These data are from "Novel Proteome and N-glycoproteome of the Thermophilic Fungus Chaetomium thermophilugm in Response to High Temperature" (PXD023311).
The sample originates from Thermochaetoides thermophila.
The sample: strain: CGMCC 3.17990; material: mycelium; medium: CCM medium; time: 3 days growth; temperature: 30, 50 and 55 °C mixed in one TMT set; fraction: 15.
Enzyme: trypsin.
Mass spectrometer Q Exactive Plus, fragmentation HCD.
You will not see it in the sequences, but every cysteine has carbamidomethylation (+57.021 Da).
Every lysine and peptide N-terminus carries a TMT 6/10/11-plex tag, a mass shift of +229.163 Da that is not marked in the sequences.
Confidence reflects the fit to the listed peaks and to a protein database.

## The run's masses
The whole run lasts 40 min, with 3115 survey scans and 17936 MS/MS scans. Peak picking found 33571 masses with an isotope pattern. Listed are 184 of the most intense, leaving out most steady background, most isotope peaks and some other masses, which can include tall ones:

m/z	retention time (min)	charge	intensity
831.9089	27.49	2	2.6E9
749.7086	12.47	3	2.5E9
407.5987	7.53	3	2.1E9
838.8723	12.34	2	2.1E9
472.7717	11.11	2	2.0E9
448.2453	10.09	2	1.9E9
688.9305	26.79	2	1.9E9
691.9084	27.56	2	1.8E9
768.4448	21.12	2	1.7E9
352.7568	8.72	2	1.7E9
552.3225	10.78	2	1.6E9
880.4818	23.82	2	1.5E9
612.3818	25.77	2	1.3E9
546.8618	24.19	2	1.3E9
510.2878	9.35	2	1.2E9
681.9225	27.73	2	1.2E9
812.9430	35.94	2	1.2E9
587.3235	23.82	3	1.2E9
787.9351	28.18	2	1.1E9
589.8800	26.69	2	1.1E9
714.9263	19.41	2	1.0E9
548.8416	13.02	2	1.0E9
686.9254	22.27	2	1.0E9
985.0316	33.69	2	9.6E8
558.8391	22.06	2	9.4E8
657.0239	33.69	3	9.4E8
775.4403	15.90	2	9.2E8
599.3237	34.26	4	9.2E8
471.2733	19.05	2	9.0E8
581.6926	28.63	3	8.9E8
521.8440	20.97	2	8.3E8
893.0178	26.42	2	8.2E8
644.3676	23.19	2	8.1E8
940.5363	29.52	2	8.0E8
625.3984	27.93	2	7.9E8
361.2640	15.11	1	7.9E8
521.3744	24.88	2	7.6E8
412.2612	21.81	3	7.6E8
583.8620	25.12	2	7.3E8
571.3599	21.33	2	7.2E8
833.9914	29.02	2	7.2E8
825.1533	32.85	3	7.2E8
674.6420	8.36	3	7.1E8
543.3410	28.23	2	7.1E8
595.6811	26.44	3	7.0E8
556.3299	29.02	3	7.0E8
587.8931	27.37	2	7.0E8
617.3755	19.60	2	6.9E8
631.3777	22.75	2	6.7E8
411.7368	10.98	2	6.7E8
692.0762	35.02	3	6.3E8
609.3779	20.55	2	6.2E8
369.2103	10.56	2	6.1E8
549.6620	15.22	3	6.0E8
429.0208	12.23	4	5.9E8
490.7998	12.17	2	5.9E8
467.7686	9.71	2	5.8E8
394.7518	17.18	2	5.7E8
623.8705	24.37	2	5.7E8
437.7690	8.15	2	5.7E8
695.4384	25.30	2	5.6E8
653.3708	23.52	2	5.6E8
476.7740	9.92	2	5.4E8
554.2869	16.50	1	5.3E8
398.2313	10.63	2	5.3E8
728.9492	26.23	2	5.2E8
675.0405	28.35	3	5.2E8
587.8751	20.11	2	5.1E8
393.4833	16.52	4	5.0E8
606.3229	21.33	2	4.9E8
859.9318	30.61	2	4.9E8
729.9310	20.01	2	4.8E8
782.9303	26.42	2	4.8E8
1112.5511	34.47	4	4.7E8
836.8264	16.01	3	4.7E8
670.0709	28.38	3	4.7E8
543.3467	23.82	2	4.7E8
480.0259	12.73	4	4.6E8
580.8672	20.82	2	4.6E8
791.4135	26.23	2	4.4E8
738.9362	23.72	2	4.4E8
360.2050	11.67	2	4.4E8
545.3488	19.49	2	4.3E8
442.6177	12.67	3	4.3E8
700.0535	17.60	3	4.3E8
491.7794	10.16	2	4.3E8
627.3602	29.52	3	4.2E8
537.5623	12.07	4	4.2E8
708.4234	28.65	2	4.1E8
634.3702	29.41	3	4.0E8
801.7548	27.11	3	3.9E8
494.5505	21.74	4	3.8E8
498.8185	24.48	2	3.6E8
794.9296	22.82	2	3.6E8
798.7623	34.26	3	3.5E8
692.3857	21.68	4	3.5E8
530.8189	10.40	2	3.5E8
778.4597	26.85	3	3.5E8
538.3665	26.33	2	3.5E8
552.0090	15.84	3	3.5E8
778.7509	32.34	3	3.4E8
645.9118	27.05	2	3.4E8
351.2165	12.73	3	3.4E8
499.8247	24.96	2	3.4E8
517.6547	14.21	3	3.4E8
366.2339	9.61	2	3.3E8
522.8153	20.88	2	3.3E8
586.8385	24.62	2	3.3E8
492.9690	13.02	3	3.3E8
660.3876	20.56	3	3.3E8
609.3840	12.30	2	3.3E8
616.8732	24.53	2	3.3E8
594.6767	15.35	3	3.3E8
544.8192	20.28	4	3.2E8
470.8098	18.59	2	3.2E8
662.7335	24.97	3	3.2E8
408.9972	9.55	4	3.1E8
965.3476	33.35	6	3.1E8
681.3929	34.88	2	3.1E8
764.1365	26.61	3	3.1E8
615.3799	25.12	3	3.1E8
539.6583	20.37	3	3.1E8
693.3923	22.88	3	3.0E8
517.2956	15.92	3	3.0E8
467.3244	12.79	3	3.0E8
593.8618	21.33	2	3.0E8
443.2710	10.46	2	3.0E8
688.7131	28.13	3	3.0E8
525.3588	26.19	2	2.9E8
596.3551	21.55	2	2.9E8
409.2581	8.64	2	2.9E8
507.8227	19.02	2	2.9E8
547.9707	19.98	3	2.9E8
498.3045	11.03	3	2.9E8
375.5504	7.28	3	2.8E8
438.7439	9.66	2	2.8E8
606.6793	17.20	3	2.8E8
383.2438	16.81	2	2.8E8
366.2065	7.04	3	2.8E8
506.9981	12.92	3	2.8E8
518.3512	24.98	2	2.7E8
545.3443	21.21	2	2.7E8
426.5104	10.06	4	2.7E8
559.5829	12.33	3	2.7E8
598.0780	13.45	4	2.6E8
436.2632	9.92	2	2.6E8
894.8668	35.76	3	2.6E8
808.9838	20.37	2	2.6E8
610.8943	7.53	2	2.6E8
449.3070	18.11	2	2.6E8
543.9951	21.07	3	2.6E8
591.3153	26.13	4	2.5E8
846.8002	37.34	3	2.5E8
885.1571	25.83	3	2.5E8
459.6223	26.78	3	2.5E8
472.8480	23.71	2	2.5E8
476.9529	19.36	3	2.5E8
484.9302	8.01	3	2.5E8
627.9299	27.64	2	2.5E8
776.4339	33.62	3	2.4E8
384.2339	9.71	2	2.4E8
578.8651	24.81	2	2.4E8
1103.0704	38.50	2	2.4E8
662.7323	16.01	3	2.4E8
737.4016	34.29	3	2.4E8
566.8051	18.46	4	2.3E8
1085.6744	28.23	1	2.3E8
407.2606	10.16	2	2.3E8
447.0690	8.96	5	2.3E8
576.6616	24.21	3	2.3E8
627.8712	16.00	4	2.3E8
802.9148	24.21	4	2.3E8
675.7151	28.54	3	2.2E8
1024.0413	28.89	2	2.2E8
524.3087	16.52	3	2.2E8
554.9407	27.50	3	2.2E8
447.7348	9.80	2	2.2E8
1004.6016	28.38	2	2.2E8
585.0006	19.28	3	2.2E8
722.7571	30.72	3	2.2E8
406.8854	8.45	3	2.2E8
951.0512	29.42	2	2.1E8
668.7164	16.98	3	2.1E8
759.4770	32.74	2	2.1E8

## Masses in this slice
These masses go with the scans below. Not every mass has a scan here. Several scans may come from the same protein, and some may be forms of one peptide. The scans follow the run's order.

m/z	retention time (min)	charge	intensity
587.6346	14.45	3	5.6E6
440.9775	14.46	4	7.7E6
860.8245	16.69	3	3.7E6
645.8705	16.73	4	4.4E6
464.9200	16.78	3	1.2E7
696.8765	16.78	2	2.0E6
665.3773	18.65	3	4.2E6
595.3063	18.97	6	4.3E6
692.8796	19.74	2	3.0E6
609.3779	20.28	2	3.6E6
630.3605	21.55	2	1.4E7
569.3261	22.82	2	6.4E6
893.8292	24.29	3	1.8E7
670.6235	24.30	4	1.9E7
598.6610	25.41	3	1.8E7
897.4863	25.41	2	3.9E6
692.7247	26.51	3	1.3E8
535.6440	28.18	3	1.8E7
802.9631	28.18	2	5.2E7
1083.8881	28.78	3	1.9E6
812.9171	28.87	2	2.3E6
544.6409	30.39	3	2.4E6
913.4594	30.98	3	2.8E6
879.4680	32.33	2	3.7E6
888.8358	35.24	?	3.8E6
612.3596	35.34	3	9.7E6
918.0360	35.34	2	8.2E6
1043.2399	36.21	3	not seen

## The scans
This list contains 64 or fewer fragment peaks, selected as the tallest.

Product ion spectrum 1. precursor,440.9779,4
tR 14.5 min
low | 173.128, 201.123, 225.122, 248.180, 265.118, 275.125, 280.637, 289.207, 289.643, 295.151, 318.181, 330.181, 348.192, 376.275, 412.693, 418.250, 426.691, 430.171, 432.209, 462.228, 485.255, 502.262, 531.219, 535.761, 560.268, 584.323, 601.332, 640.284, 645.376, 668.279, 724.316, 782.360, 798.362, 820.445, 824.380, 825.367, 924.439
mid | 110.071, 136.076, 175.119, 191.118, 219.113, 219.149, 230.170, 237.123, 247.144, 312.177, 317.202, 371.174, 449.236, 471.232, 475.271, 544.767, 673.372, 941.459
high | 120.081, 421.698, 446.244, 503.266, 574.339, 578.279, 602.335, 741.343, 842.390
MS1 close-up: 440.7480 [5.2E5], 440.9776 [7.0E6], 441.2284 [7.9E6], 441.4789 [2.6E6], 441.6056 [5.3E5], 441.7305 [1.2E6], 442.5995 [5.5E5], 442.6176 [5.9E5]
Candidates, best first: {"SEGVAFVTYEHHR": "confident, 99%"}
Source protein: Putative RNA binding protein (CTHT_0067200, G0SGQ6, Chaetomium thermophilum)
Fragment matches:
- 110.071: imm(H)
- 120.081: imm(F)
- 136.076: imm(Y)
- 173.128: int. VT-28
- 175.119: y1
- 191.118: int. AF-28
- 201.123: int. VT
- 219.113: int. AF
- 219.149: int. FV-28
- 225.122: y3^2
- 230.170: tag ion
- 237.123: int. TY-28
- 247.144: int. FV
- 265.118: int. TY
- 275.125: int. HH
- 280.637: y4-18^2
- 289.207: a1
- 289.643: y4^2
- 295.151: y2-17
- 312.177: y2
- 317.202: b1
- 318.181: int. VAF
- 330.181: int. FVT-18
- 348.192: int. FVT
- 371.174: y5^2
- 412.693: y6-18^2
- 418.250: a2
- 421.698: y6^2
- 430.171: int. YEH
- 432.209: y3-17
- 446.244: b2
- 449.236: y3
- 462.228: y7-18^2
- 471.232: y7^2
- 475.271: a3
- 485.255: b3-18
- 503.266: b3
- 531.219: int. TYEH
- 535.761: y8-18^2
- 544.767: y8^2
- 560.268: y4-18
- 574.339: a4
- 578.279: y4
- 584.323: b4-18
- 602.335: b4
- 645.376: a5
- 673.372: b5
- 724.316: y5-17
- 741.343: y5
- 820.445: b6
- 824.380: y6-18
- 825.367: y6-17
- 842.390: y6
- 924.439: y7-17
- 941.459: y7

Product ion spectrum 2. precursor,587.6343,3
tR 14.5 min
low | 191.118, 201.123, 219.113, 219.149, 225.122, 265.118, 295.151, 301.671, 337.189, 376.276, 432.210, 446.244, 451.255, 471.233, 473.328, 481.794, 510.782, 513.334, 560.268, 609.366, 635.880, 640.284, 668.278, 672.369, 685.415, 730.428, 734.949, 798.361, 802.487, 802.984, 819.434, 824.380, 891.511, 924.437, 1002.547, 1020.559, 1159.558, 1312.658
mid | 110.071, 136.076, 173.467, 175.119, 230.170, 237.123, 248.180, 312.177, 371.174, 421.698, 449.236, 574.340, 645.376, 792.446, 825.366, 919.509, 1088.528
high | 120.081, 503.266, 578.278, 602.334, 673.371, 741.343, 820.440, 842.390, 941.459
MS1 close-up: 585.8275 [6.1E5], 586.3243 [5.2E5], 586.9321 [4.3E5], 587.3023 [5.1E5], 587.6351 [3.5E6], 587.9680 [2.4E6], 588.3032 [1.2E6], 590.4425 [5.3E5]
The same neutral mass as scan 1, in a different charge state and at about the same time. The peaks in common include scan 1's y3^2, y4, y5, y5^2, y6, y6^2, y7 and y7^2.
Candidates, best first: {"SEGVAFVTYEHHR": "confident, 99%"}
Source protein: Putative RNA binding protein (CTHT_0067200, G0SGQ6, Chaetomium thermophilum)
Fragment matches:
- 110.071: imm(H)
- 120.081: imm(F)
- 136.076: imm(Y)
- 175.119: y1
- 191.118: int. AF-28
- 201.123: int. VT
- 219.113: int. AF
- 225.122: y3^2
- 230.170: tag ion
- 237.123: int. TY-28
- 265.118: int. TY
- 295.151: y2-17
- 312.177: y2
- 371.174: y5^2
- 421.698: y6^2
- 432.210: y3-17
- 446.244: b2
- 449.236: y3
- 471.233: y7^2
- 503.266: b3
- 560.268: y4-18
- 574.340: a4
- 578.278: y4
- 602.334: b4
- 645.376: a5
- 673.371: b5
- 741.343: y5
- 792.446: a6
- 820.440: b6
- 824.380: y6-18
- 825.366: y6-17
- 842.390: y6
- 891.511: a7
- 919.509: b7
- 924.437: y7-17
- 941.459: y7
- 1002.547: b8-18
- 1020.559: b8
- 1088.528: y8
- 1159.558: y9
- 1312.658: b10

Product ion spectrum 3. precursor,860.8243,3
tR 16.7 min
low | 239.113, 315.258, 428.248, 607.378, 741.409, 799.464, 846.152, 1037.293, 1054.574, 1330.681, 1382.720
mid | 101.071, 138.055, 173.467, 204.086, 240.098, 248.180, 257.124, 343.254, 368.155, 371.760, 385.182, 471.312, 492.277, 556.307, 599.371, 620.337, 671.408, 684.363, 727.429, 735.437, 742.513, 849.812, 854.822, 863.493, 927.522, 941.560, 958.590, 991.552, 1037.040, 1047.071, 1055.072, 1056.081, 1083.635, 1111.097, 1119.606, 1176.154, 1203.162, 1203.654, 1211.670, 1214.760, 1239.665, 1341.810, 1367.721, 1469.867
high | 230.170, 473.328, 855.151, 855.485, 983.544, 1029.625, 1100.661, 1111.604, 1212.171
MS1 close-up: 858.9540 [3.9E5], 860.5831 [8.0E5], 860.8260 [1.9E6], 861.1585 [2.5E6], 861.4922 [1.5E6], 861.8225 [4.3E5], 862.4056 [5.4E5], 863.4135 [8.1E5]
Candidates, best first: {"LQQQQQQQQIAASELRPK": "confident, 99%"}
Source protein: GPI-anchored cell surface glycoprotein (CTHT_0026630, G0S6L4, Chaetomium thermophilum)
Fragment matches:
- 101.071: imm(Q)
- 230.170: tag ion
- 257.124: int. QQ
- 315.258: a1
- 343.254: b1
- 371.760: y4^2
- 385.182: int. QQQ
- 471.312: b2
- 473.328: y2
- 599.371: b3
- 607.378: y9^2
- 671.408: y10^2
- 727.429: b4
- 735.437: y11^2
- 742.513: y4
- 799.464: y12^2
- 854.822: p-18^3
- 855.151: p-17^3
- 855.485: b5
- 863.493: y13^2
- 927.522: y14^2
- 941.560: y6-17
- 958.590: y6
- 983.544: b6
- 991.552: y15^2
- 1029.625: y7
- 1047.071: y16-17^2
- 1054.574: b16^2
- 1055.072: b16^2+i
- 1083.635: y8-17
- 1100.661: y8
- 1111.097: y17-17^2
- 1111.604: b7
- 1119.606: y17^2
- 1211.670: a8
- 1239.665: b8
- 1341.810: y10
- 1367.721: b9
- 1469.867: y11

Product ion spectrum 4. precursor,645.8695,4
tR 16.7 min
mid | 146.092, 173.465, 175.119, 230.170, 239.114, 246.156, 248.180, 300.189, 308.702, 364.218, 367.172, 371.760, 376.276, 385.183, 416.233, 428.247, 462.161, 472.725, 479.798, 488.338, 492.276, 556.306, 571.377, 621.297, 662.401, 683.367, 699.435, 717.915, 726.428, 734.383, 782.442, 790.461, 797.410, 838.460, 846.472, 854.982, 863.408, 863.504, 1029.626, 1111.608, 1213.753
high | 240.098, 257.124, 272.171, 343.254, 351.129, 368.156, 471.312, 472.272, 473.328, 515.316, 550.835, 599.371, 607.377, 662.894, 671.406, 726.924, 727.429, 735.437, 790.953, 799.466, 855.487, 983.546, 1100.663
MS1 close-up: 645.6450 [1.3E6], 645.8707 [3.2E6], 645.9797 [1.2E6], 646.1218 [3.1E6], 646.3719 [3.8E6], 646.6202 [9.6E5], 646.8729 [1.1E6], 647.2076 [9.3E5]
Same neutral mass as scan 3, at another charge and at about the same time. Recurring here: scan 3's y2, y4^2, y7, y8, y9^2, y10^2, y11^2 and y12^2.
Candidates, best first: {"LQQQQQQQQIAASELRPK": "confident, 99%"}
Source protein: GPI-anchored cell surface glycoprotein (CTHT_0026630, G0S6L4, Chaetomium thermophilum)
Fragment matches:
- 230.170: tag ion
- 257.124: int. QQ
- 343.254: b1
- 371.760: y4^2
- 376.276: y1
- 385.183: int. QQQ
- 471.312: b2
- 473.328: y2
- 479.798: y6^2
- 515.316: y7^2
- 550.835: y8^2
- 571.377: a3
- 599.371: b3
- 607.377: y9^2
- 662.401: y10-18^2
- 662.894: y10-17^2
- 671.406: y10^2
- 699.435: a4
- 726.428: y11-18^2
- 726.924: y11-17^2
- 727.429: b4
- 735.437: y11^2
- 790.461: y12-18^2
- 790.953: y12-17^2
- 799.466: y12^2
- 838.460: b5-17
- 854.982: y13-17^2
- 855.487: b5
- 983.546: b6
- 1029.626: y7
- 1100.663: y8
- 1111.608: b7
- 1213.753: y9
Likely interfering peptide: QNPNNM[+15.9949]QELFSDPR, 3+, precursor 645.64. Ions: y1 175.119, y2 272.171, b2 472.272, y5 621.297, b4 683.367, y6 734.383, b5 797.410

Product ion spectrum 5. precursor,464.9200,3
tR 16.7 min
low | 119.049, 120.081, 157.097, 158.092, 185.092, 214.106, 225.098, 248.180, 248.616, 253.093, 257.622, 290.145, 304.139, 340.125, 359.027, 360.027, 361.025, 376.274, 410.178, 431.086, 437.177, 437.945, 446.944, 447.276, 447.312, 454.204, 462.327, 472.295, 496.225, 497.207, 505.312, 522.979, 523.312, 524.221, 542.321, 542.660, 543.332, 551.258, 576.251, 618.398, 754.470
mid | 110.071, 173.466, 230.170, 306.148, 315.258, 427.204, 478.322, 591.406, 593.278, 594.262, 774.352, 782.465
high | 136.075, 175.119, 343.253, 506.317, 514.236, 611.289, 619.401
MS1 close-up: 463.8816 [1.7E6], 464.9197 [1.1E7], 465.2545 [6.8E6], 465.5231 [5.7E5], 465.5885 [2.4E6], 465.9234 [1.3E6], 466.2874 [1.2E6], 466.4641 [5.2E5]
Candidates, best first: {"IYIYPSHDR": "confident, 99%"}
Source protein: Xylosidase-like protein (CTHT_0011440, G0S0W1, Chaetomium thermophilum)
Fragment matches:
- 110.071: imm(H)
- 136.075: imm(Y)
- 157.097: int. PS-28
- 158.092: y1-17
- 175.119: y1
- 185.092: int. PS
- 214.106: y3^2
- 225.098: int. SH
- 230.170: tag ion
- 248.616: y4-18^2
- 253.093: int. HD
- 257.622: y4^2
- 290.145: y2
- 306.148: y5^2
- 315.258: a1
- 340.125: int. SHD
- 343.253: b1
- 410.178: y3-17
- 427.204: y3
- 437.177: int. PSHD
- 478.322: a2
- 496.225: y4-18
- 497.207: y4-17
- 506.317: b2
- 514.236: y4
- 591.406: a3
- 593.278: y5-18
- 594.262: y5-17
- 611.289: y5
- 619.401: b3
- 754.470: a4
- 774.352: y6
- 782.465: b4

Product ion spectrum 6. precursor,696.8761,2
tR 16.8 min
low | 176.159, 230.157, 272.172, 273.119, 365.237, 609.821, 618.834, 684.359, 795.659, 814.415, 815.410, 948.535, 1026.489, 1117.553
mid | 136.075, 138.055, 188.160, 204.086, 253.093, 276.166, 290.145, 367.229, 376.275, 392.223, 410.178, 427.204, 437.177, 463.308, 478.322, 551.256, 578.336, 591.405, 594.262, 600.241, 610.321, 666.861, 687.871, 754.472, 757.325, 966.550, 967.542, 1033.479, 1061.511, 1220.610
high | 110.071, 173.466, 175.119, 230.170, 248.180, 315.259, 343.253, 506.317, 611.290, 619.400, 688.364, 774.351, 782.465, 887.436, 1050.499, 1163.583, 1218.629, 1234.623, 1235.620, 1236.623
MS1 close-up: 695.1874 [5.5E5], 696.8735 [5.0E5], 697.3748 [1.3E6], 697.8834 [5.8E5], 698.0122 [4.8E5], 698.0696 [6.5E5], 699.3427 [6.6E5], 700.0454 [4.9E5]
The same neutral mass as scan 5, at another charge and at about the same time. The peaks in common include that scan's b2, b3, b4, y1, y2, y3, y5 and y6.
Candidates, best first: {"IYIYPSHDR": "confident, 99%"}
Source protein: Xylosidase-like protein (CTHT_0011440, G0S0W1, Chaetomium thermophilum)
Fragment matches:
- 110.071: imm(H)
- 136.075: imm(Y)
- 175.119: y1
- 230.170: tag ion
- 253.093: int. HD
- 273.119: y2-17
- 290.145: y2
- 315.259: a1
- 343.253: b1
- 410.178: y3-17
- 427.204: y3
- 437.177: int. PSHD
- 478.322: a2
- 506.317: b2
- 591.405: a3
- 594.262: y5-17
- 609.821: b8^2
- 611.290: y5
- 619.400: b3
- 687.871: p-18^2
- 688.364: p-17^2
- 754.472: a4
- 757.325: y6-17
- 774.351: y6
- 782.465: b4
- 887.436: y7
- 948.535: b6-18
- 966.550: b6
- 1033.479: y8-17
- 1050.499: y8
- 1218.629: b8

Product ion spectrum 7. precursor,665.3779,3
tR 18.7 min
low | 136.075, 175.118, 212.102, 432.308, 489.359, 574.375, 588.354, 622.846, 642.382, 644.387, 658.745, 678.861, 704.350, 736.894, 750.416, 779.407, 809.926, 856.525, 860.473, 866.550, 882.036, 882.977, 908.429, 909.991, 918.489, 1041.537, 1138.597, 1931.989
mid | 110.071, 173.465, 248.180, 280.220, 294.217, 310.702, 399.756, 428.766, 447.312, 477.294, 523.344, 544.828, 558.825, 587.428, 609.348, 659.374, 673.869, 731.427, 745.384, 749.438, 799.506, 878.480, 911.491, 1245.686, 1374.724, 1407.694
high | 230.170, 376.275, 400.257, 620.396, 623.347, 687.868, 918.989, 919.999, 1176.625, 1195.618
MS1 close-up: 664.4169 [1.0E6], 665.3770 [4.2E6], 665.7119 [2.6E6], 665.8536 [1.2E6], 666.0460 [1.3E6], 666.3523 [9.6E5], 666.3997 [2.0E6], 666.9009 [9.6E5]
Candidates, best first: {"KPDGPYEEPFK": "confident, 99%"}
Source protein: Mitochondrial GTPase 2-like protein (CTHT_0030040, G0S8I8, Chaetomium thermophilum)
Fragment matches:
- 136.075: imm(Y)
- 230.170: tag ion
- 294.217: b1^2
- 310.702: y3^2
- 376.275: y1
- 400.257: b3^2
- 428.766: b4^2
- 477.294: b5^2
- 523.344: y2
- 558.825: b6^2
- 587.428: b1
- 620.396: y3
- 623.347: b7^2
- 659.374: p-18^3
- 678.861: b8-18^2
- 687.868: b8^2
- 704.350: y10^2
- 731.427: y4-18
- 749.438: y4
- 799.506: b3
- 809.926: b10^2
- 856.525: b4
- 860.473: y5-18
- 878.480: y5
- 1041.537: y6
- 1138.597: y7
- 1195.618: y8
- 1245.686: b7
- 1374.724: b8
- 1407.694: y10

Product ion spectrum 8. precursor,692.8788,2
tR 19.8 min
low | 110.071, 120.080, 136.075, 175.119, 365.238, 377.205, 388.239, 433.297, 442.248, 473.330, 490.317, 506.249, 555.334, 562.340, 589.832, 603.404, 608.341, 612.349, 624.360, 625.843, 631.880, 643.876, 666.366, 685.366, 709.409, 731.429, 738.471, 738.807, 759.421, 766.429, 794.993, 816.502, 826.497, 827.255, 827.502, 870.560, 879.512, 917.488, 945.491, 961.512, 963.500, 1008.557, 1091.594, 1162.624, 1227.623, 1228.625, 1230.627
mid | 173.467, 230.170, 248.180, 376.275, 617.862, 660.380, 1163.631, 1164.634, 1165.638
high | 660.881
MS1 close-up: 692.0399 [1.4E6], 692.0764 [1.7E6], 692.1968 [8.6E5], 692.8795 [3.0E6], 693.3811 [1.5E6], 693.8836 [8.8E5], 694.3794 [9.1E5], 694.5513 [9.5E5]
Candidates, best first: {"M[+15.9949]ELGFGEK": "probable, 90%"}
Source protein: Ubiquitin-activating enzyme-like protein (CTHT_0001750, G0RZ54, Chaetomium thermophilum)
Fragment matches:
- 120.080: imm(F)
- 230.170: tag ion
- 376.275: y1
- 377.205: b1
- 442.248: b2-64
- 506.249: b2
- 555.334: b3-64
- 562.340: y3
- 660.881: p-64^2
- 709.409: y4
- 759.421: b5-64
- 766.429: y5
- 879.512: y6
- 945.491: b7-64
- 1008.557: y7

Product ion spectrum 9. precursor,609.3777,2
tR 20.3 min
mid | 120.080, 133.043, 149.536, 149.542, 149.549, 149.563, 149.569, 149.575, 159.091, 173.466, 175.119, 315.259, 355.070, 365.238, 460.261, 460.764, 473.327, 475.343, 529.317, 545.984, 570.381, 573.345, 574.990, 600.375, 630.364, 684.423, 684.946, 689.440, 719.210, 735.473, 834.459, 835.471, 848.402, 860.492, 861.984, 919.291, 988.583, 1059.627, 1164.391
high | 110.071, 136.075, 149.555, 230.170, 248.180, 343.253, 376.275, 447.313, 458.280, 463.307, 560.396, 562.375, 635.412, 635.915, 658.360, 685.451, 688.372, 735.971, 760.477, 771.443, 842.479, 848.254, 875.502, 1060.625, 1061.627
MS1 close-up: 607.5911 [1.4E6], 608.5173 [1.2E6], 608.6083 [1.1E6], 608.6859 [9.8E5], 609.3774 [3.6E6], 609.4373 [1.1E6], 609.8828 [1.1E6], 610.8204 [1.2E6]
Candidates, best first: {"LDAELAK": "confident, 99%"}
Source protein: GPI-anchored cell surface glycoprotein (CTHT_0026630, G0S6L4, Chaetomium thermophilum)
Fragment matches:
- 230.170: tag ion
- 315.259: a1
- 343.253: b1
- 376.275: y1
- 447.313: y2
- 458.280: b2
- 529.317: b3
- 560.396: y3
- 600.375: p-18^2
- 630.364: a4
- 658.360: b4
- 689.440: y4
- 760.477: y5
- 771.443: b5
- 842.479: b6
- 875.502: y6

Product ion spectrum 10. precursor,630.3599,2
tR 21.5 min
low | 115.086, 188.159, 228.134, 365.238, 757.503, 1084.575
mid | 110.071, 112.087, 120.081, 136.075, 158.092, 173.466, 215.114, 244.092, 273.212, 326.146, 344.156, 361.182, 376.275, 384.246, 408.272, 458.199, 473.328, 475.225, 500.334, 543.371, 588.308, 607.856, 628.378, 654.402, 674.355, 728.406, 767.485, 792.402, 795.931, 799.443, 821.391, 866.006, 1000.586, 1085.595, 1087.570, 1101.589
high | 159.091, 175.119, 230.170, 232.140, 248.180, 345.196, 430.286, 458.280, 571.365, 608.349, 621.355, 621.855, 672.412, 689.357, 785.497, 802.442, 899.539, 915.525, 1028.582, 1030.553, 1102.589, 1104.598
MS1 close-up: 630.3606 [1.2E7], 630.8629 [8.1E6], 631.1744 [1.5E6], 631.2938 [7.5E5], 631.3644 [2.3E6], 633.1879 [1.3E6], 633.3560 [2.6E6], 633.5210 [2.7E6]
Candidates, best first: {"DILTLNEGR": "confident, 99%"}
Source protein: Mitochondrial GTPase 2-like protein (CTHT_0030040, G0S8I8, Chaetomium thermophilum)
Fragment matches:
- 112.087: imm(R-17)
- 158.092: y1-17
- 175.119: y1
- 215.114: y2-17
- 228.134: int. LN
- 230.170: tag ion
- 232.140: y2
- 244.092: int. NE
- 344.156: y3-17
- 345.196: b1
- 361.182: y3
- 430.286: a2
- 458.199: y4-17
- 458.280: b2
- 475.225: y4
- 543.371: a3
- 571.365: b3
- 588.308: y5
- 621.355: p-18^2
- 621.855: p-18^2+i
- 654.402: b4-18
- 672.412: b4
- 689.357: y6
- 757.503: a5
- 767.485: b5-18
- 785.497: b5
- 802.442: y7
- 899.539: b6
- 915.525: y8
- 1000.586: a7
- 1028.582: b7
- 1085.595: b8

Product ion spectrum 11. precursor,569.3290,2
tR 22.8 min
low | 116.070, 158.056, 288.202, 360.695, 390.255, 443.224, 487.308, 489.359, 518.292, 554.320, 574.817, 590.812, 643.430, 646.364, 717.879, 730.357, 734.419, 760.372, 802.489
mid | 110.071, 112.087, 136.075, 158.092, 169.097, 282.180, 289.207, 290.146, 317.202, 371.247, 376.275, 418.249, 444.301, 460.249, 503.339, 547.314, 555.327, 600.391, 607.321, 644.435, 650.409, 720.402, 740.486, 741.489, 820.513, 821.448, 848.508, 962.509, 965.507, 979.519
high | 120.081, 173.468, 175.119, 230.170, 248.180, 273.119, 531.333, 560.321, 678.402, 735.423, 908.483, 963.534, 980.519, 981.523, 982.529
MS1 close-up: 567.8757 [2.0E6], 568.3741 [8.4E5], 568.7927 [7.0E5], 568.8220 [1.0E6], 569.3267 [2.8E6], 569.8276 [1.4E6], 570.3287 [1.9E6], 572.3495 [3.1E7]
Candidates, best first: {"STLFGIDR": "probable, 90%"}
Source protein: Ubiquitin-activating enzyme-like protein (CTHT_0001750, G0RZ54, Chaetomium thermophilum)
Fragment matches:
- 112.087: imm(R-17)
- 120.081: imm(F)
- 158.092: y1-17
- 175.119: y1
- 230.170: tag ion
- 273.119: y2-17
- 289.207: a1
- 290.146: y2
- 317.202: b1
- 390.255: a2
- 418.249: b2
- 443.224: y4-17
- 460.249: y4
- 503.339: a3
- 531.333: b3
- 560.321: p-18^2
- 607.321: y5
- 650.409: a4
- 678.402: b4
- 720.402: y6
- 735.423: b5
- 820.513: a6
- 821.448: y7
- 848.508: b6
- 963.534: b7

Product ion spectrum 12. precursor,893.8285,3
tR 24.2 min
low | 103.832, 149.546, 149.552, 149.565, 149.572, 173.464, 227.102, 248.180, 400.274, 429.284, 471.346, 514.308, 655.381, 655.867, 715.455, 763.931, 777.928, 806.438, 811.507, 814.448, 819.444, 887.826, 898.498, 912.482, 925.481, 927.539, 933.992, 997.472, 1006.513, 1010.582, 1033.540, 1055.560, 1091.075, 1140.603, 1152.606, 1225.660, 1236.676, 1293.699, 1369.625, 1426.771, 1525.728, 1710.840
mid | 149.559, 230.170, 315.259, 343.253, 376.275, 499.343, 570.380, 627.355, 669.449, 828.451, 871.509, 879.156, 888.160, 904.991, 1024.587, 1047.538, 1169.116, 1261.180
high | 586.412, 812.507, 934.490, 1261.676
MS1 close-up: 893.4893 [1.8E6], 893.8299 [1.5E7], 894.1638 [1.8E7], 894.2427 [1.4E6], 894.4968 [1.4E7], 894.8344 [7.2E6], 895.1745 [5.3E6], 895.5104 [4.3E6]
Candidates, best first: {"IGVAVSDRPEGPFTPDPEPIK": "confident, 99%"}
Source protein: Xylosidase-like protein (CTHT_0011440, G0S0W1, Chaetomium thermophilum)
Fragment matches:
- 227.102: int. PE
- 230.170: tag ion
- 315.259: a1
- 343.253: b1
- 376.275: y1
- 400.274: b2
- 471.346: a3
- 499.343: b3
- 514.308: b8^2
- 570.380: b4
- 586.412: y3
- 627.355: b10^2
- 655.867: b11^2
- 669.449: b5
- 715.455: y4
- 777.928: b13^2
- 812.507: y5
- 819.444: b14-18^2
- 828.451: b14^2
- 871.509: b7
- 887.826: p-18^3
- 888.160: p-17^3
- 904.991: y14^2
- 925.481: b16-18^2
- 927.539: y6
- 934.490: b16^2
- 1010.582: b8-17
- 1024.587: y7
- 1047.538: b18^2
- 1055.560: y17^2
- 1091.075: y18^2
- 1140.603: y19^2
- 1152.606: b20^2
- 1169.116: y20^2
- 1236.676: b10-17
- 1293.699: b11-17
- 1426.771: y11

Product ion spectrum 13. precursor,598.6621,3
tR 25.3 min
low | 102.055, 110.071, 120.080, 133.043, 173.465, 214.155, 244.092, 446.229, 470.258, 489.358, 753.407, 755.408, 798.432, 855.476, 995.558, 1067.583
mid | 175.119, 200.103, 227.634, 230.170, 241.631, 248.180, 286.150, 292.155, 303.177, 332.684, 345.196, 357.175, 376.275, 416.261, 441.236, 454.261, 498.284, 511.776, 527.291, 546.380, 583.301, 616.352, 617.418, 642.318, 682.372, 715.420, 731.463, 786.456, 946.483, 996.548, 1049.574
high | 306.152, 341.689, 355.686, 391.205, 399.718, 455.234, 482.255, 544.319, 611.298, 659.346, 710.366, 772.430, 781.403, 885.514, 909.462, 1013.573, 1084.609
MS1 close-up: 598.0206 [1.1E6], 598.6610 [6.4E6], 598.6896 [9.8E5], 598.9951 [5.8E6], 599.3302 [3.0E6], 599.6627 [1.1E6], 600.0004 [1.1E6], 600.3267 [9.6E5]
Candidates, best first: {"DHEVAQLLDQIQR": "confident, 99%"}
Source protein: RNA splicing factor PRP9-like protein (CTHT_0027610, G0S767, Chaetomium thermophilum)
Fragment matches:
- 102.055: imm(E)
- 110.071: imm(H)
- 175.119: y1
- 200.103: int. AQ
- 230.170: tag ion
- 241.631: b2^2
- 244.092: int. DQ
- 286.150: y2-17
- 303.177: y2
- 306.152: b3^2
- 345.196: b1
- 355.686: b4^2
- 357.175: int. LDQ
- 391.205: b5^2
- 416.261: y3
- 446.229: b6-18^2
- 454.261: a2
- 455.234: b6^2
- 470.258: int. QLLD
- 482.255: b2
- 498.284: y8-18^2
- 511.776: b7^2
- 527.291: y4-17
- 544.319: y4
- 583.301: a3
- 611.298: b3
- 642.318: y5-17
- 659.346: y5
- 682.372: a4
- 710.366: b4
- 753.407: a5
- 755.408: y6-17
- 772.430: y6
- 781.403: b5
- 885.514: y7
- 909.462: b6
- 995.558: y8-18
- 996.548: y8-17
- 1013.573: y8
- 1067.583: y9-17
- 1084.609: y9

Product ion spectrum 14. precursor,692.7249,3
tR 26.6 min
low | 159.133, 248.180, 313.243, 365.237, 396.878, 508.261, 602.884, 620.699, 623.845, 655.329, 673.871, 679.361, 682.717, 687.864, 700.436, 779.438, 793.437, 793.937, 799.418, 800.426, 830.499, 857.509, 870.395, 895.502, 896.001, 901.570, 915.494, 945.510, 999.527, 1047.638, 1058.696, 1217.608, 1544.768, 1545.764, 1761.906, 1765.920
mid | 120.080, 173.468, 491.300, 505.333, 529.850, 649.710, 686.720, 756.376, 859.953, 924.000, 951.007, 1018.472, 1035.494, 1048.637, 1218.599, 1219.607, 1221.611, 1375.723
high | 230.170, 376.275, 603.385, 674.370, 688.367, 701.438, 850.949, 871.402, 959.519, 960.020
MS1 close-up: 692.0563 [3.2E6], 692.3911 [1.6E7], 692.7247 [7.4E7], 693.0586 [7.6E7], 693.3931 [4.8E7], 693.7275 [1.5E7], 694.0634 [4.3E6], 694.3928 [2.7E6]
Candidates, best first: unassigned

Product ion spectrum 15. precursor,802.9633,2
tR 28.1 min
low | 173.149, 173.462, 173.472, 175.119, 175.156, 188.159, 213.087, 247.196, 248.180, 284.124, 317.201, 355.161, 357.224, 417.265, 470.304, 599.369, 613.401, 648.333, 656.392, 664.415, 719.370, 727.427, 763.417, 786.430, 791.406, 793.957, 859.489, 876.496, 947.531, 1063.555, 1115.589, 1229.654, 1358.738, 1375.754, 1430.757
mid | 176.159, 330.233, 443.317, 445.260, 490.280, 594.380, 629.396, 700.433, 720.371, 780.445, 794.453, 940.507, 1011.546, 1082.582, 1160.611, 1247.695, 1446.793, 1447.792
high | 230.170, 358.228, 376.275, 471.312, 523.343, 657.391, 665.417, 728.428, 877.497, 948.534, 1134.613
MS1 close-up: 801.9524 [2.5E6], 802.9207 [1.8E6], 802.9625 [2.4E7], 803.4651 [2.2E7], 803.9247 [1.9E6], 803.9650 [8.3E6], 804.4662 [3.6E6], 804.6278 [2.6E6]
Candidates, best first: {"QLWAPDAAFK": "confident, 99%"}
Source protein: Xylosidase-like protein (CTHT_0011440, G0S0W1, Chaetomium thermophilum)
Fragment matches:
- 213.087: int. PD
- 230.170: tag ion
- 284.124: int. APD
- 330.233: a1
- 355.161: int. APDA
- 358.228: b1
- 376.275: y1
- 443.317: a2
- 471.312: b2
- 523.343: y2
- 594.380: y3
- 629.396: a3
- 657.391: b3
- 665.417: y4
- 700.433: a4
- 728.428: b4
- 763.417: y5-17
- 780.445: y5
- 793.957: p-18^2
- 794.453: p-17^2
- 859.489: y6-18
- 877.497: y6
- 940.507: b6
- 948.534: y7
- 1011.546: b7
- 1082.582: b8
- 1134.613: y8
- 1229.654: b9
- 1247.695: y9

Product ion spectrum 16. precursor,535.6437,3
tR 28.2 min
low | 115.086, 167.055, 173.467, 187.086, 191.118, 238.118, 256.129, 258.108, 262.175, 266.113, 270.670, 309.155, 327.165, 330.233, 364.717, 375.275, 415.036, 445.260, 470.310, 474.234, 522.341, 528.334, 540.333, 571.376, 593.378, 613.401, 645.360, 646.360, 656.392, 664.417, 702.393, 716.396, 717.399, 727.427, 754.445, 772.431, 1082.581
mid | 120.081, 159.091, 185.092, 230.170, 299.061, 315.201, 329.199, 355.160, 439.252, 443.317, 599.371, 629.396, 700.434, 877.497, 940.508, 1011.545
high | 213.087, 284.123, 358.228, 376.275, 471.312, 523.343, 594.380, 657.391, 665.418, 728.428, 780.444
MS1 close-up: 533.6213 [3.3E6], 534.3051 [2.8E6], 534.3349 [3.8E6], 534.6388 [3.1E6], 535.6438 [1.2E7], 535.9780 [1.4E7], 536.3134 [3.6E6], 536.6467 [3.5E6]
Same neutral mass as scan 15, at another charge and at about the same time. Recurring here: that scan's b7, b8, y1, y2, y3, y4, y5 and y6.
Candidates, best first: {"QLWAPDAAFK": "confident, 99%"}
Source protein: Xylosidase-like protein (CTHT_0011440, G0S0W1, Chaetomium thermophilum)
Fragment matches:
- 120.081: imm(F)
- 159.091: imm(W)
- 185.092: int. PD-28
- 213.087: int. PD
- 230.170: tag ion
- 258.108: int. DAA
- 262.175: y2^2
- 284.123: int. APD
- 330.233: a1
- 355.160: int. APDA
- 358.228: b1
- 376.275: y1
- 439.252: y6^2
- 443.317: a2
- 471.312: b2
- 523.343: y2
- 594.380: y3
- 629.396: a3
- 657.391: b3
- 665.418: y4
- 700.434: a4
- 728.428: b4
- 780.444: y5
- 877.497: y6
- 940.508: b6
- 1011.545: b7
- 1082.581: b8

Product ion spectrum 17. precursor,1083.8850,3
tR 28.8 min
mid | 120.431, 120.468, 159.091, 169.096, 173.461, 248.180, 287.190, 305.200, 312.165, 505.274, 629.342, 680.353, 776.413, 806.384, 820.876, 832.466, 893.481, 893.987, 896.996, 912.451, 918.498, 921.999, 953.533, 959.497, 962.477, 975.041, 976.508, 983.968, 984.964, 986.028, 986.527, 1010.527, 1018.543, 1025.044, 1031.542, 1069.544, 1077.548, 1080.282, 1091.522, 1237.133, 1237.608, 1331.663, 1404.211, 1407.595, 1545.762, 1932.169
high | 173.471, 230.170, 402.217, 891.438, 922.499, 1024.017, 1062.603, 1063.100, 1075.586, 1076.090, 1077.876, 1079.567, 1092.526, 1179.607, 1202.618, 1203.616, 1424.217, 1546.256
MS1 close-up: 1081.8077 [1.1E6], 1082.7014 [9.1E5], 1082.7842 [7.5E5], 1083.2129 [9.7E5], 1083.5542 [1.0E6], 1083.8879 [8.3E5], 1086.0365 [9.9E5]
Candidates, best first: {"GN[+0.9840]NIFDAEWQGPKEPSGEGVYALGPR at M+2": "likely, 65%", "anything else": "unlikely, 35%"}
Source protein: Xylosidase-like protein (CTHT_0011440, G0S0W1, Chaetomium thermophilum), if the peptide is right
Fragment matches:
- 159.091: imm(W)
- 230.170: tag ion
- 287.190: b1
- 312.165: y3-17
- 402.217: b2
- 629.342: b4
- 776.413: b5
- 832.466: y8
- 891.438: b6
- 893.481: y15^2
- 893.987: y15^2+i
- 921.999: y16^2
- 922.499: y16^2+i
- 962.477: b7
- 986.028: y17^2
- 986.527: y17^2+i
- 1018.543: y10
- 1077.548: p-17^3
- 1077.876: p-17^3+i
- 1091.522: b8
- 1092.526: b8+i
- 1202.618: y12
- 1203.616: y12+i
- 1331.663: y13

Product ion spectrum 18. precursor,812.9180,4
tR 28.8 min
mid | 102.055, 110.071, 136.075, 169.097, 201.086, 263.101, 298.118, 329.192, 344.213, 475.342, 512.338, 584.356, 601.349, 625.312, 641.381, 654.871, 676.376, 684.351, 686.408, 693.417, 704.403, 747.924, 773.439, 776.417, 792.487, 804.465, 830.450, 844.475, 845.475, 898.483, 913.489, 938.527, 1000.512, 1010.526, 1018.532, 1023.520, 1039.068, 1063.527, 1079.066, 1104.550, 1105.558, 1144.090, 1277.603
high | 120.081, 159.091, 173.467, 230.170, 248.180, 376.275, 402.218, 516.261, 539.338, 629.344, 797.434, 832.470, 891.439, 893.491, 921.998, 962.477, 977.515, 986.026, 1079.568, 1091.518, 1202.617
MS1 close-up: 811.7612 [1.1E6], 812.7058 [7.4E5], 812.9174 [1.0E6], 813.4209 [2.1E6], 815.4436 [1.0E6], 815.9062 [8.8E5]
Candidates, best first: {"GN[+0.9840]NIFDAEWQGPKEPSGEGVYALGPR at M+1": "probable, 85%", "anything else": "unlikely, 15%"}
Source protein: Xylosidase-like protein (CTHT_0011440, G0S0W1, Chaetomium thermophilum)
Fragment matches:
- 102.055: imm(E)
- 120.081: imm(F)
- 136.075: imm(Y)
- 159.091: imm(W)
- 201.086: int. AE
- 230.170: tag ion
- 263.101: int. FD
- 329.192: y3
- 402.218: b2
- 512.338: int. GPK
- 516.261: b3
- 584.356: int. PKE
- 601.349: a4
- 629.344: b4
- 641.381: int. GPKE
- 676.376: y6
- 776.417: b5
- 832.470: y8
- 891.439: b6
- 893.491: y15^2
- 913.489: y16-17^2
- 921.998: y16^2
- 962.477: b7
- 977.515: y17-17^2
- 986.026: y17^2
- 1000.512: y10-18
- 1018.532: y10
- 1023.520: b14^2
- 1063.527: b15-17^2
- 1079.066: y18^2
- 1079.568: y18^2+i
- 1091.518: b8
- 1105.558: y11
- 1202.617: y12
- 1277.603: b9

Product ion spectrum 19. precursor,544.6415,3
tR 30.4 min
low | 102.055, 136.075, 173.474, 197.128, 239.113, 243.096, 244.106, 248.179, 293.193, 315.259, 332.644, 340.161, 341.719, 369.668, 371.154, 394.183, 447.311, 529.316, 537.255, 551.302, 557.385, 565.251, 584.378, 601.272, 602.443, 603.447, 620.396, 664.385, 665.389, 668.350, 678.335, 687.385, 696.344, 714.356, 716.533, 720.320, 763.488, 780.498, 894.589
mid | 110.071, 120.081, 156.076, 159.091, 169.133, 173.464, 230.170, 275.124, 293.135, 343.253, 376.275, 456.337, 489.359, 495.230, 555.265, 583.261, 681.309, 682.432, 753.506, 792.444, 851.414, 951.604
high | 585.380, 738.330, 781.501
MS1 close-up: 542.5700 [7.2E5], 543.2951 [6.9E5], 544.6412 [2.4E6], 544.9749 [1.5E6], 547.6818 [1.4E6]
Candidates, best first: {"ILEPVLGWTTHH": "confident, 99%"}
Source protein: Xylosidase-like protein (CTHT_0011440, G0S0W1, Chaetomium thermophilum)
Fragment matches:
- 102.055: imm(E)
- 110.071: imm(H)
- 156.076: y1
- 159.091: imm(W)
- 169.133: int. PV-28
- 197.128: int. PV
- 230.170: tag ion
- 239.113: y4-18^2
- 244.106: int. GW
- 275.124: y2-18
- 293.135: y2
- 315.259: a1
- 340.161: int. TTH
- 343.253: b1
- 369.668: y6^2
- 394.183: y3
- 456.337: b2
- 495.230: y4
- 557.385: a3
- 585.380: b3
- 681.309: y5
- 682.432: b4
- 720.320: y6-18
- 738.330: y6
- 753.506: a5
- 763.488: b5-18
- 781.501: b5
- 851.414: y7
- 894.589: b6
- 951.604: b7

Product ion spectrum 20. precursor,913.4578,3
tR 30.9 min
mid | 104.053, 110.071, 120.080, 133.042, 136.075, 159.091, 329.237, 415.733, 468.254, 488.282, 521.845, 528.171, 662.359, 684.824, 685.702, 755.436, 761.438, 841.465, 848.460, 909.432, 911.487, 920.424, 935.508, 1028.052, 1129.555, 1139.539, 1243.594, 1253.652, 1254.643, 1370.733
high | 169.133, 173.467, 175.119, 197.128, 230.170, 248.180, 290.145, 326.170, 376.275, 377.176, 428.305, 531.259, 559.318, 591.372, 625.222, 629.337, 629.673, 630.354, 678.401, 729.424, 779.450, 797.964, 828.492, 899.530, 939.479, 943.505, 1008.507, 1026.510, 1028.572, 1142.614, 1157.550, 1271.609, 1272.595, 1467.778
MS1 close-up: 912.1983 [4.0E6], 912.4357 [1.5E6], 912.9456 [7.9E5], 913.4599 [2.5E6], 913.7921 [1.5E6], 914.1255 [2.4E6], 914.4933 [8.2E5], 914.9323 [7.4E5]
Candidates, best first: {"VVYSTCSMNPVENEAVVAAAIER": "confident, 99%"}
Source protein: Mitochondrial GTPase 2-like protein (CTHT_0030040, G0S8I8, Chaetomium thermophilum)
Fragment matches:
- 104.053: imm(M)
- 133.042: imm(C(cam))
- 136.075: imm(Y)
- 169.133: int. PV-28
- 175.119: y1
- 197.128: int. PV
- 230.170: tag ion
- 326.170: int. PVE
- 329.237: b1
- 428.305: b2
- 488.282: y4
- 559.318: y5
- 591.372: b3
- 630.354: y6
- 678.401: b4
- 729.424: y7
- 761.438: b5-18
- 779.450: b5
- 828.492: y8
- 899.530: y9
- 911.487: a6
- 939.479: b6
- 1008.507: b7-18
- 1026.510: b7
- 1028.572: y10
- 1129.555: a8
- 1139.539: b8-18
- 1142.614: y11
- 1157.550: b8
- 1253.652: y12-18
- 1370.733: y13
- 1467.778: y14

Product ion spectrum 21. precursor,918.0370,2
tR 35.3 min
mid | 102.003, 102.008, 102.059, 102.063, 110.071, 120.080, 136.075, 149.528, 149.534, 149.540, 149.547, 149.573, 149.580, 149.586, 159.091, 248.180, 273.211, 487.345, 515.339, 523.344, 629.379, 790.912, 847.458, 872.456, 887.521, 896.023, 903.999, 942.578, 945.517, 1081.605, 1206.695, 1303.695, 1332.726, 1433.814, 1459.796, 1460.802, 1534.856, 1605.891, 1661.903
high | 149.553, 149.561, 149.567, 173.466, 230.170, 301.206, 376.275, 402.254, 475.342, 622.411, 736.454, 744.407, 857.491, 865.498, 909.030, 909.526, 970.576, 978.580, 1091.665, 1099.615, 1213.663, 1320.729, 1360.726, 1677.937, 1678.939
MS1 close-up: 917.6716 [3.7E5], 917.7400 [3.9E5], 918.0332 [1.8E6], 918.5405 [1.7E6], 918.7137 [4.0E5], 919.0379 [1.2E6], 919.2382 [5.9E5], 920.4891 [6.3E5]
Candidates, best first: {"ATLNDLIENFVK": "confident, 99%"}
Source protein: Ubiquitin-activating enzyme-like protein (CTHT_0001750, G0RZ54, Chaetomium thermophilum)
Fragment matches:
- 120.080: imm(F)
- 230.170: tag ion
- 273.211: a1
- 301.206: b1
- 376.275: y1
- 402.254: b2
- 475.342: y2
- 487.345: a3
- 515.339: b3
- 622.411: y3
- 629.379: b4
- 736.454: y4
- 744.407: b5
- 857.491: b6
- 865.498: y5
- 909.030: p-18^2
- 909.526: p-17^2
- 942.578: a7
- 970.576: b7
- 978.580: y6
- 1081.605: b8-18
- 1091.665: y7
- 1099.615: b8
- 1206.695: y8
- 1213.663: b9
- 1303.695: y9-17
- 1320.729: y9
- 1332.726: a10
- 1360.726: b10
- 1433.814: y10
- 1459.796: b11
- 1460.802: b11+i
- 1534.856: y11

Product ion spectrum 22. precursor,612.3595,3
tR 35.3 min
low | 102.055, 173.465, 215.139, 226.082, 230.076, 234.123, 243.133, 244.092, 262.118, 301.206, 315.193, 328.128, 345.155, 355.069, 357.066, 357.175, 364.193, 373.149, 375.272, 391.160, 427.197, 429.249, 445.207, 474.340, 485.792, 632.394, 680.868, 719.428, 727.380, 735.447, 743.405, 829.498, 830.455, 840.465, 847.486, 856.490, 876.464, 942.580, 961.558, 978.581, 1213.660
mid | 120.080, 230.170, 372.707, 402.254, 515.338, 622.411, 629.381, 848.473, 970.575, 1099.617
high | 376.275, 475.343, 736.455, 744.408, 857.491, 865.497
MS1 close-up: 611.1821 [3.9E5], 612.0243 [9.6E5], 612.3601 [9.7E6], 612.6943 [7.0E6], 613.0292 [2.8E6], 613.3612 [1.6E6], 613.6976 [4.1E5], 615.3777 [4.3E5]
The same neutral mass as scan 21, in a different charge state and at about the same time. Recurring here: that scan's b8, b9, y1, y2, y3, y4, y5 and y6.
Candidates, best first: {"ATLNDLIENFVK": "confident, 99%"}
Source protein: Ubiquitin-activating enzyme-like protein (CTHT_0001750, G0RZ54, Chaetomium thermophilum)
Fragment matches:
- 102.055: imm(E)
- 120.080: imm(F)
- 215.139: int. TL
- 226.082: int. EN-18
- 230.076: int. ND
- 230.170: tag ion
- 234.123: int. NF-28
- 243.133: int. IE
- 244.092: int. EN
- 262.118: int. NF
- 301.206: b1
- 357.175: int. IEN
- 373.149: int. ENF-18
- 376.275: y1
- 391.160: int. ENF
- 402.254: b2
- 475.343: y2
- 515.338: b3
- 622.411: y3
- 629.381: b4
- 719.428: y4-17
- 727.380: b5-17
- 736.455: y4
- 744.408: b5
- 829.498: a6
- 840.465: b6-17
- 847.486: y5-18
- 848.473: y5-17
- 857.491: b6
- 865.497: y5
- 942.580: a7
- 961.558: y6-17
- 970.575: b7
- 978.581: y6
- 1099.617: b8
- 1213.660: b9

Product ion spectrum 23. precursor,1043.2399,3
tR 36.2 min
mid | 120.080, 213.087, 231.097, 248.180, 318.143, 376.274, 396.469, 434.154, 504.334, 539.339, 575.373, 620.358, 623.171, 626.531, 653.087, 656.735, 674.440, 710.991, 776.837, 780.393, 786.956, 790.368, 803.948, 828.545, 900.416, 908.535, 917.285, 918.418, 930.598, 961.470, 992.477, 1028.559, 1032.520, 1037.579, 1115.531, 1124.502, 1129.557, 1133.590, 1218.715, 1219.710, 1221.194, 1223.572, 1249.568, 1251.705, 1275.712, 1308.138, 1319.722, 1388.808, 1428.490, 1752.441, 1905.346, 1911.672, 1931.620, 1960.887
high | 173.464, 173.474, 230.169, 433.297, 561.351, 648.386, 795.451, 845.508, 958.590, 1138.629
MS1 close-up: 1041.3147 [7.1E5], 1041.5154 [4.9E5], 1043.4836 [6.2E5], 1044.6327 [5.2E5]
Candidates, best first: {"VVFVGNIPYGLTEEQITEIFSGAGK at M+1": "probable, 95%"}
Source protein: Putative polyadenylation factor (CTHT_0057470, G0SCJ6, Chaetomium thermophilum)
Fragment matches:
- 120.080: imm(F)
- 213.087: int. TE-18
- 230.169: tag ion
- 231.097: int. TE
- 318.143: int. PYG
- 376.274: y1
- 433.297: y2
- 504.334: y3
- 561.351: y4
- 575.373: b3
- 648.386: y5
- 674.440: b4
- 795.451: y6
- 845.508: b6
- 908.535: y7
- 930.598: a7
- 958.590: b7
- 1037.579: y8
- 1138.629: y9
- 1218.715: b9
- 1219.710: b9+i
- 1251.705: y10
- 1275.712: b10
- 1388.808: b11

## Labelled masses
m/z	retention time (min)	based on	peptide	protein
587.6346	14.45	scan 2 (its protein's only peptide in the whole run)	SEGVAFVTYEHHR	Putative RNA binding protein (G0SGQ6) (rests on one peptide)
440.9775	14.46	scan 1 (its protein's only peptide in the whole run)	SEGVAFVTYEHHR	Putative RNA binding protein (G0SGQ6) (rests on one peptide)
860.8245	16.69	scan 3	LQQQQQQQQIAASELRPK	GPI-anchored cell surface glycoprotein (G0S6L4)
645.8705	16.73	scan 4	LQQQQQQQQIAASELRPK	GPI-anchored cell surface glycoprotein (G0S6L4)
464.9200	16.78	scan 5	IYIYPSHDR	Xylosidase-like protein (G0S0W1)
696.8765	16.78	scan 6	IYIYPSHDR	Xylosidase-like protein (G0S0W1)
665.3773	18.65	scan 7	KPDGPYEEPFK	Mitochondrial GTPase 2-like protein (G0S8I8)
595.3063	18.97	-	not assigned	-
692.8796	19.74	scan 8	M[+15.9949]ELGFGEK	Ubiquitin-activating enzyme-like protein (G0RZ54)
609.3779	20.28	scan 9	LDAELAK	GPI-anchored cell surface glycoprotein (G0S6L4)
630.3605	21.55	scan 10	DILTLNEGR	Mitochondrial GTPase 2-like protein (G0S8I8)
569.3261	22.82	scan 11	STLFGIDR	Ubiquitin-activating enzyme-like protein (G0RZ54)
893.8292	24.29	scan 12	IGVAVSDRPEGPFTPDPEPIK	Xylosidase-like protein (G0S0W1)
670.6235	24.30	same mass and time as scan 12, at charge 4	IGVAVSDRPEGPFTPDPEPIK	Xylosidase-like protein (G0S0W1)
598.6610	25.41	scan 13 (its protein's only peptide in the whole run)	DHEVAQLLDQIQR	RNA splicing factor PRP9-like protein (G0S767) (rests on one peptide)
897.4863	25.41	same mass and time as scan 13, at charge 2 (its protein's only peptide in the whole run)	DHEVAQLLDQIQR	RNA splicing factor PRP9-like protein (G0S767) (rests on one peptide)
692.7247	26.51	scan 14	not assigned	-
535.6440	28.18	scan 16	QLWAPDAAFK	Xylosidase-like protein (G0S0W1)
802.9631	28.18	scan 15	QLWAPDAAFK	Xylosidase-like protein (G0S0W1)
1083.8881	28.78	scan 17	GN[+0.9840]NIFDAEWQGPKEPSGEGVYALGPR at M+2 (uncertain)	Xylosidase-like protein (G0S0W1), if the peptide is right
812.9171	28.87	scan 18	GN[+0.9840]NIFDAEWQGPKEPSGEGVYALGPR at M+1	Xylosidase-like protein (G0S0W1)
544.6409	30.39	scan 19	ILEPVLGWTTHH	Xylosidase-like protein (G0S0W1)
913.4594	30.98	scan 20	VVYSTCSMNPVENEAVVAAAIER	Mitochondrial GTPase 2-like protein (G0S8I8)
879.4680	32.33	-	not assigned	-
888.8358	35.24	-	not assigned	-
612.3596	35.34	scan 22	ATLNDLIENFVK	Ubiquitin-activating enzyme-like protein (G0RZ54)
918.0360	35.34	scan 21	ATLNDLIENFVK	Ubiquitin-activating enzyme-like protein (G0RZ54)
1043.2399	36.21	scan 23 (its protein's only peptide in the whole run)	VVFVGNIPYGLTEEQITEIFSGAGK at M+1	Putative polyadenylation factor (G0SCJ6) (rests on one peptide)

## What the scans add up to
- Scans 3, 4 and 9: 2 peptides of GPI-anchored cell surface glycoprotein (CTHT_0026630, G0S6L4, Chaetomium thermophilum). These scans cover residues 180-186 and 768-785 of its 1259 residues.
- Scans 5, 6, 12, 15, 16, 18 and 19: 5 peptides of Xylosidase-like protein (CTHT_0011440, G0S0W1, Chaetomium thermophilum). These scans cover residues 22-30, 80-89, 108-128, 163-188 and 269-280 of its 327 residues. Scan 17 may belong here too.
- Scans 7, 10 and 20: 3 peptides of Mitochondrial GTPase 2-like protein (CTHT_0030040, G0S8I8, Chaetomium thermophilum). These scans cover residues 904-926, 1143-1153 and 1202-1210 of its 1423 residues.
- Scans 8, 11, 21 and 22: 3 peptides of Ubiquitin-activating enzyme-like protein (CTHT_0001750, G0RZ54, Chaetomium thermophilum). These scans cover residues 379-386 and 472-491 of its 662 residues.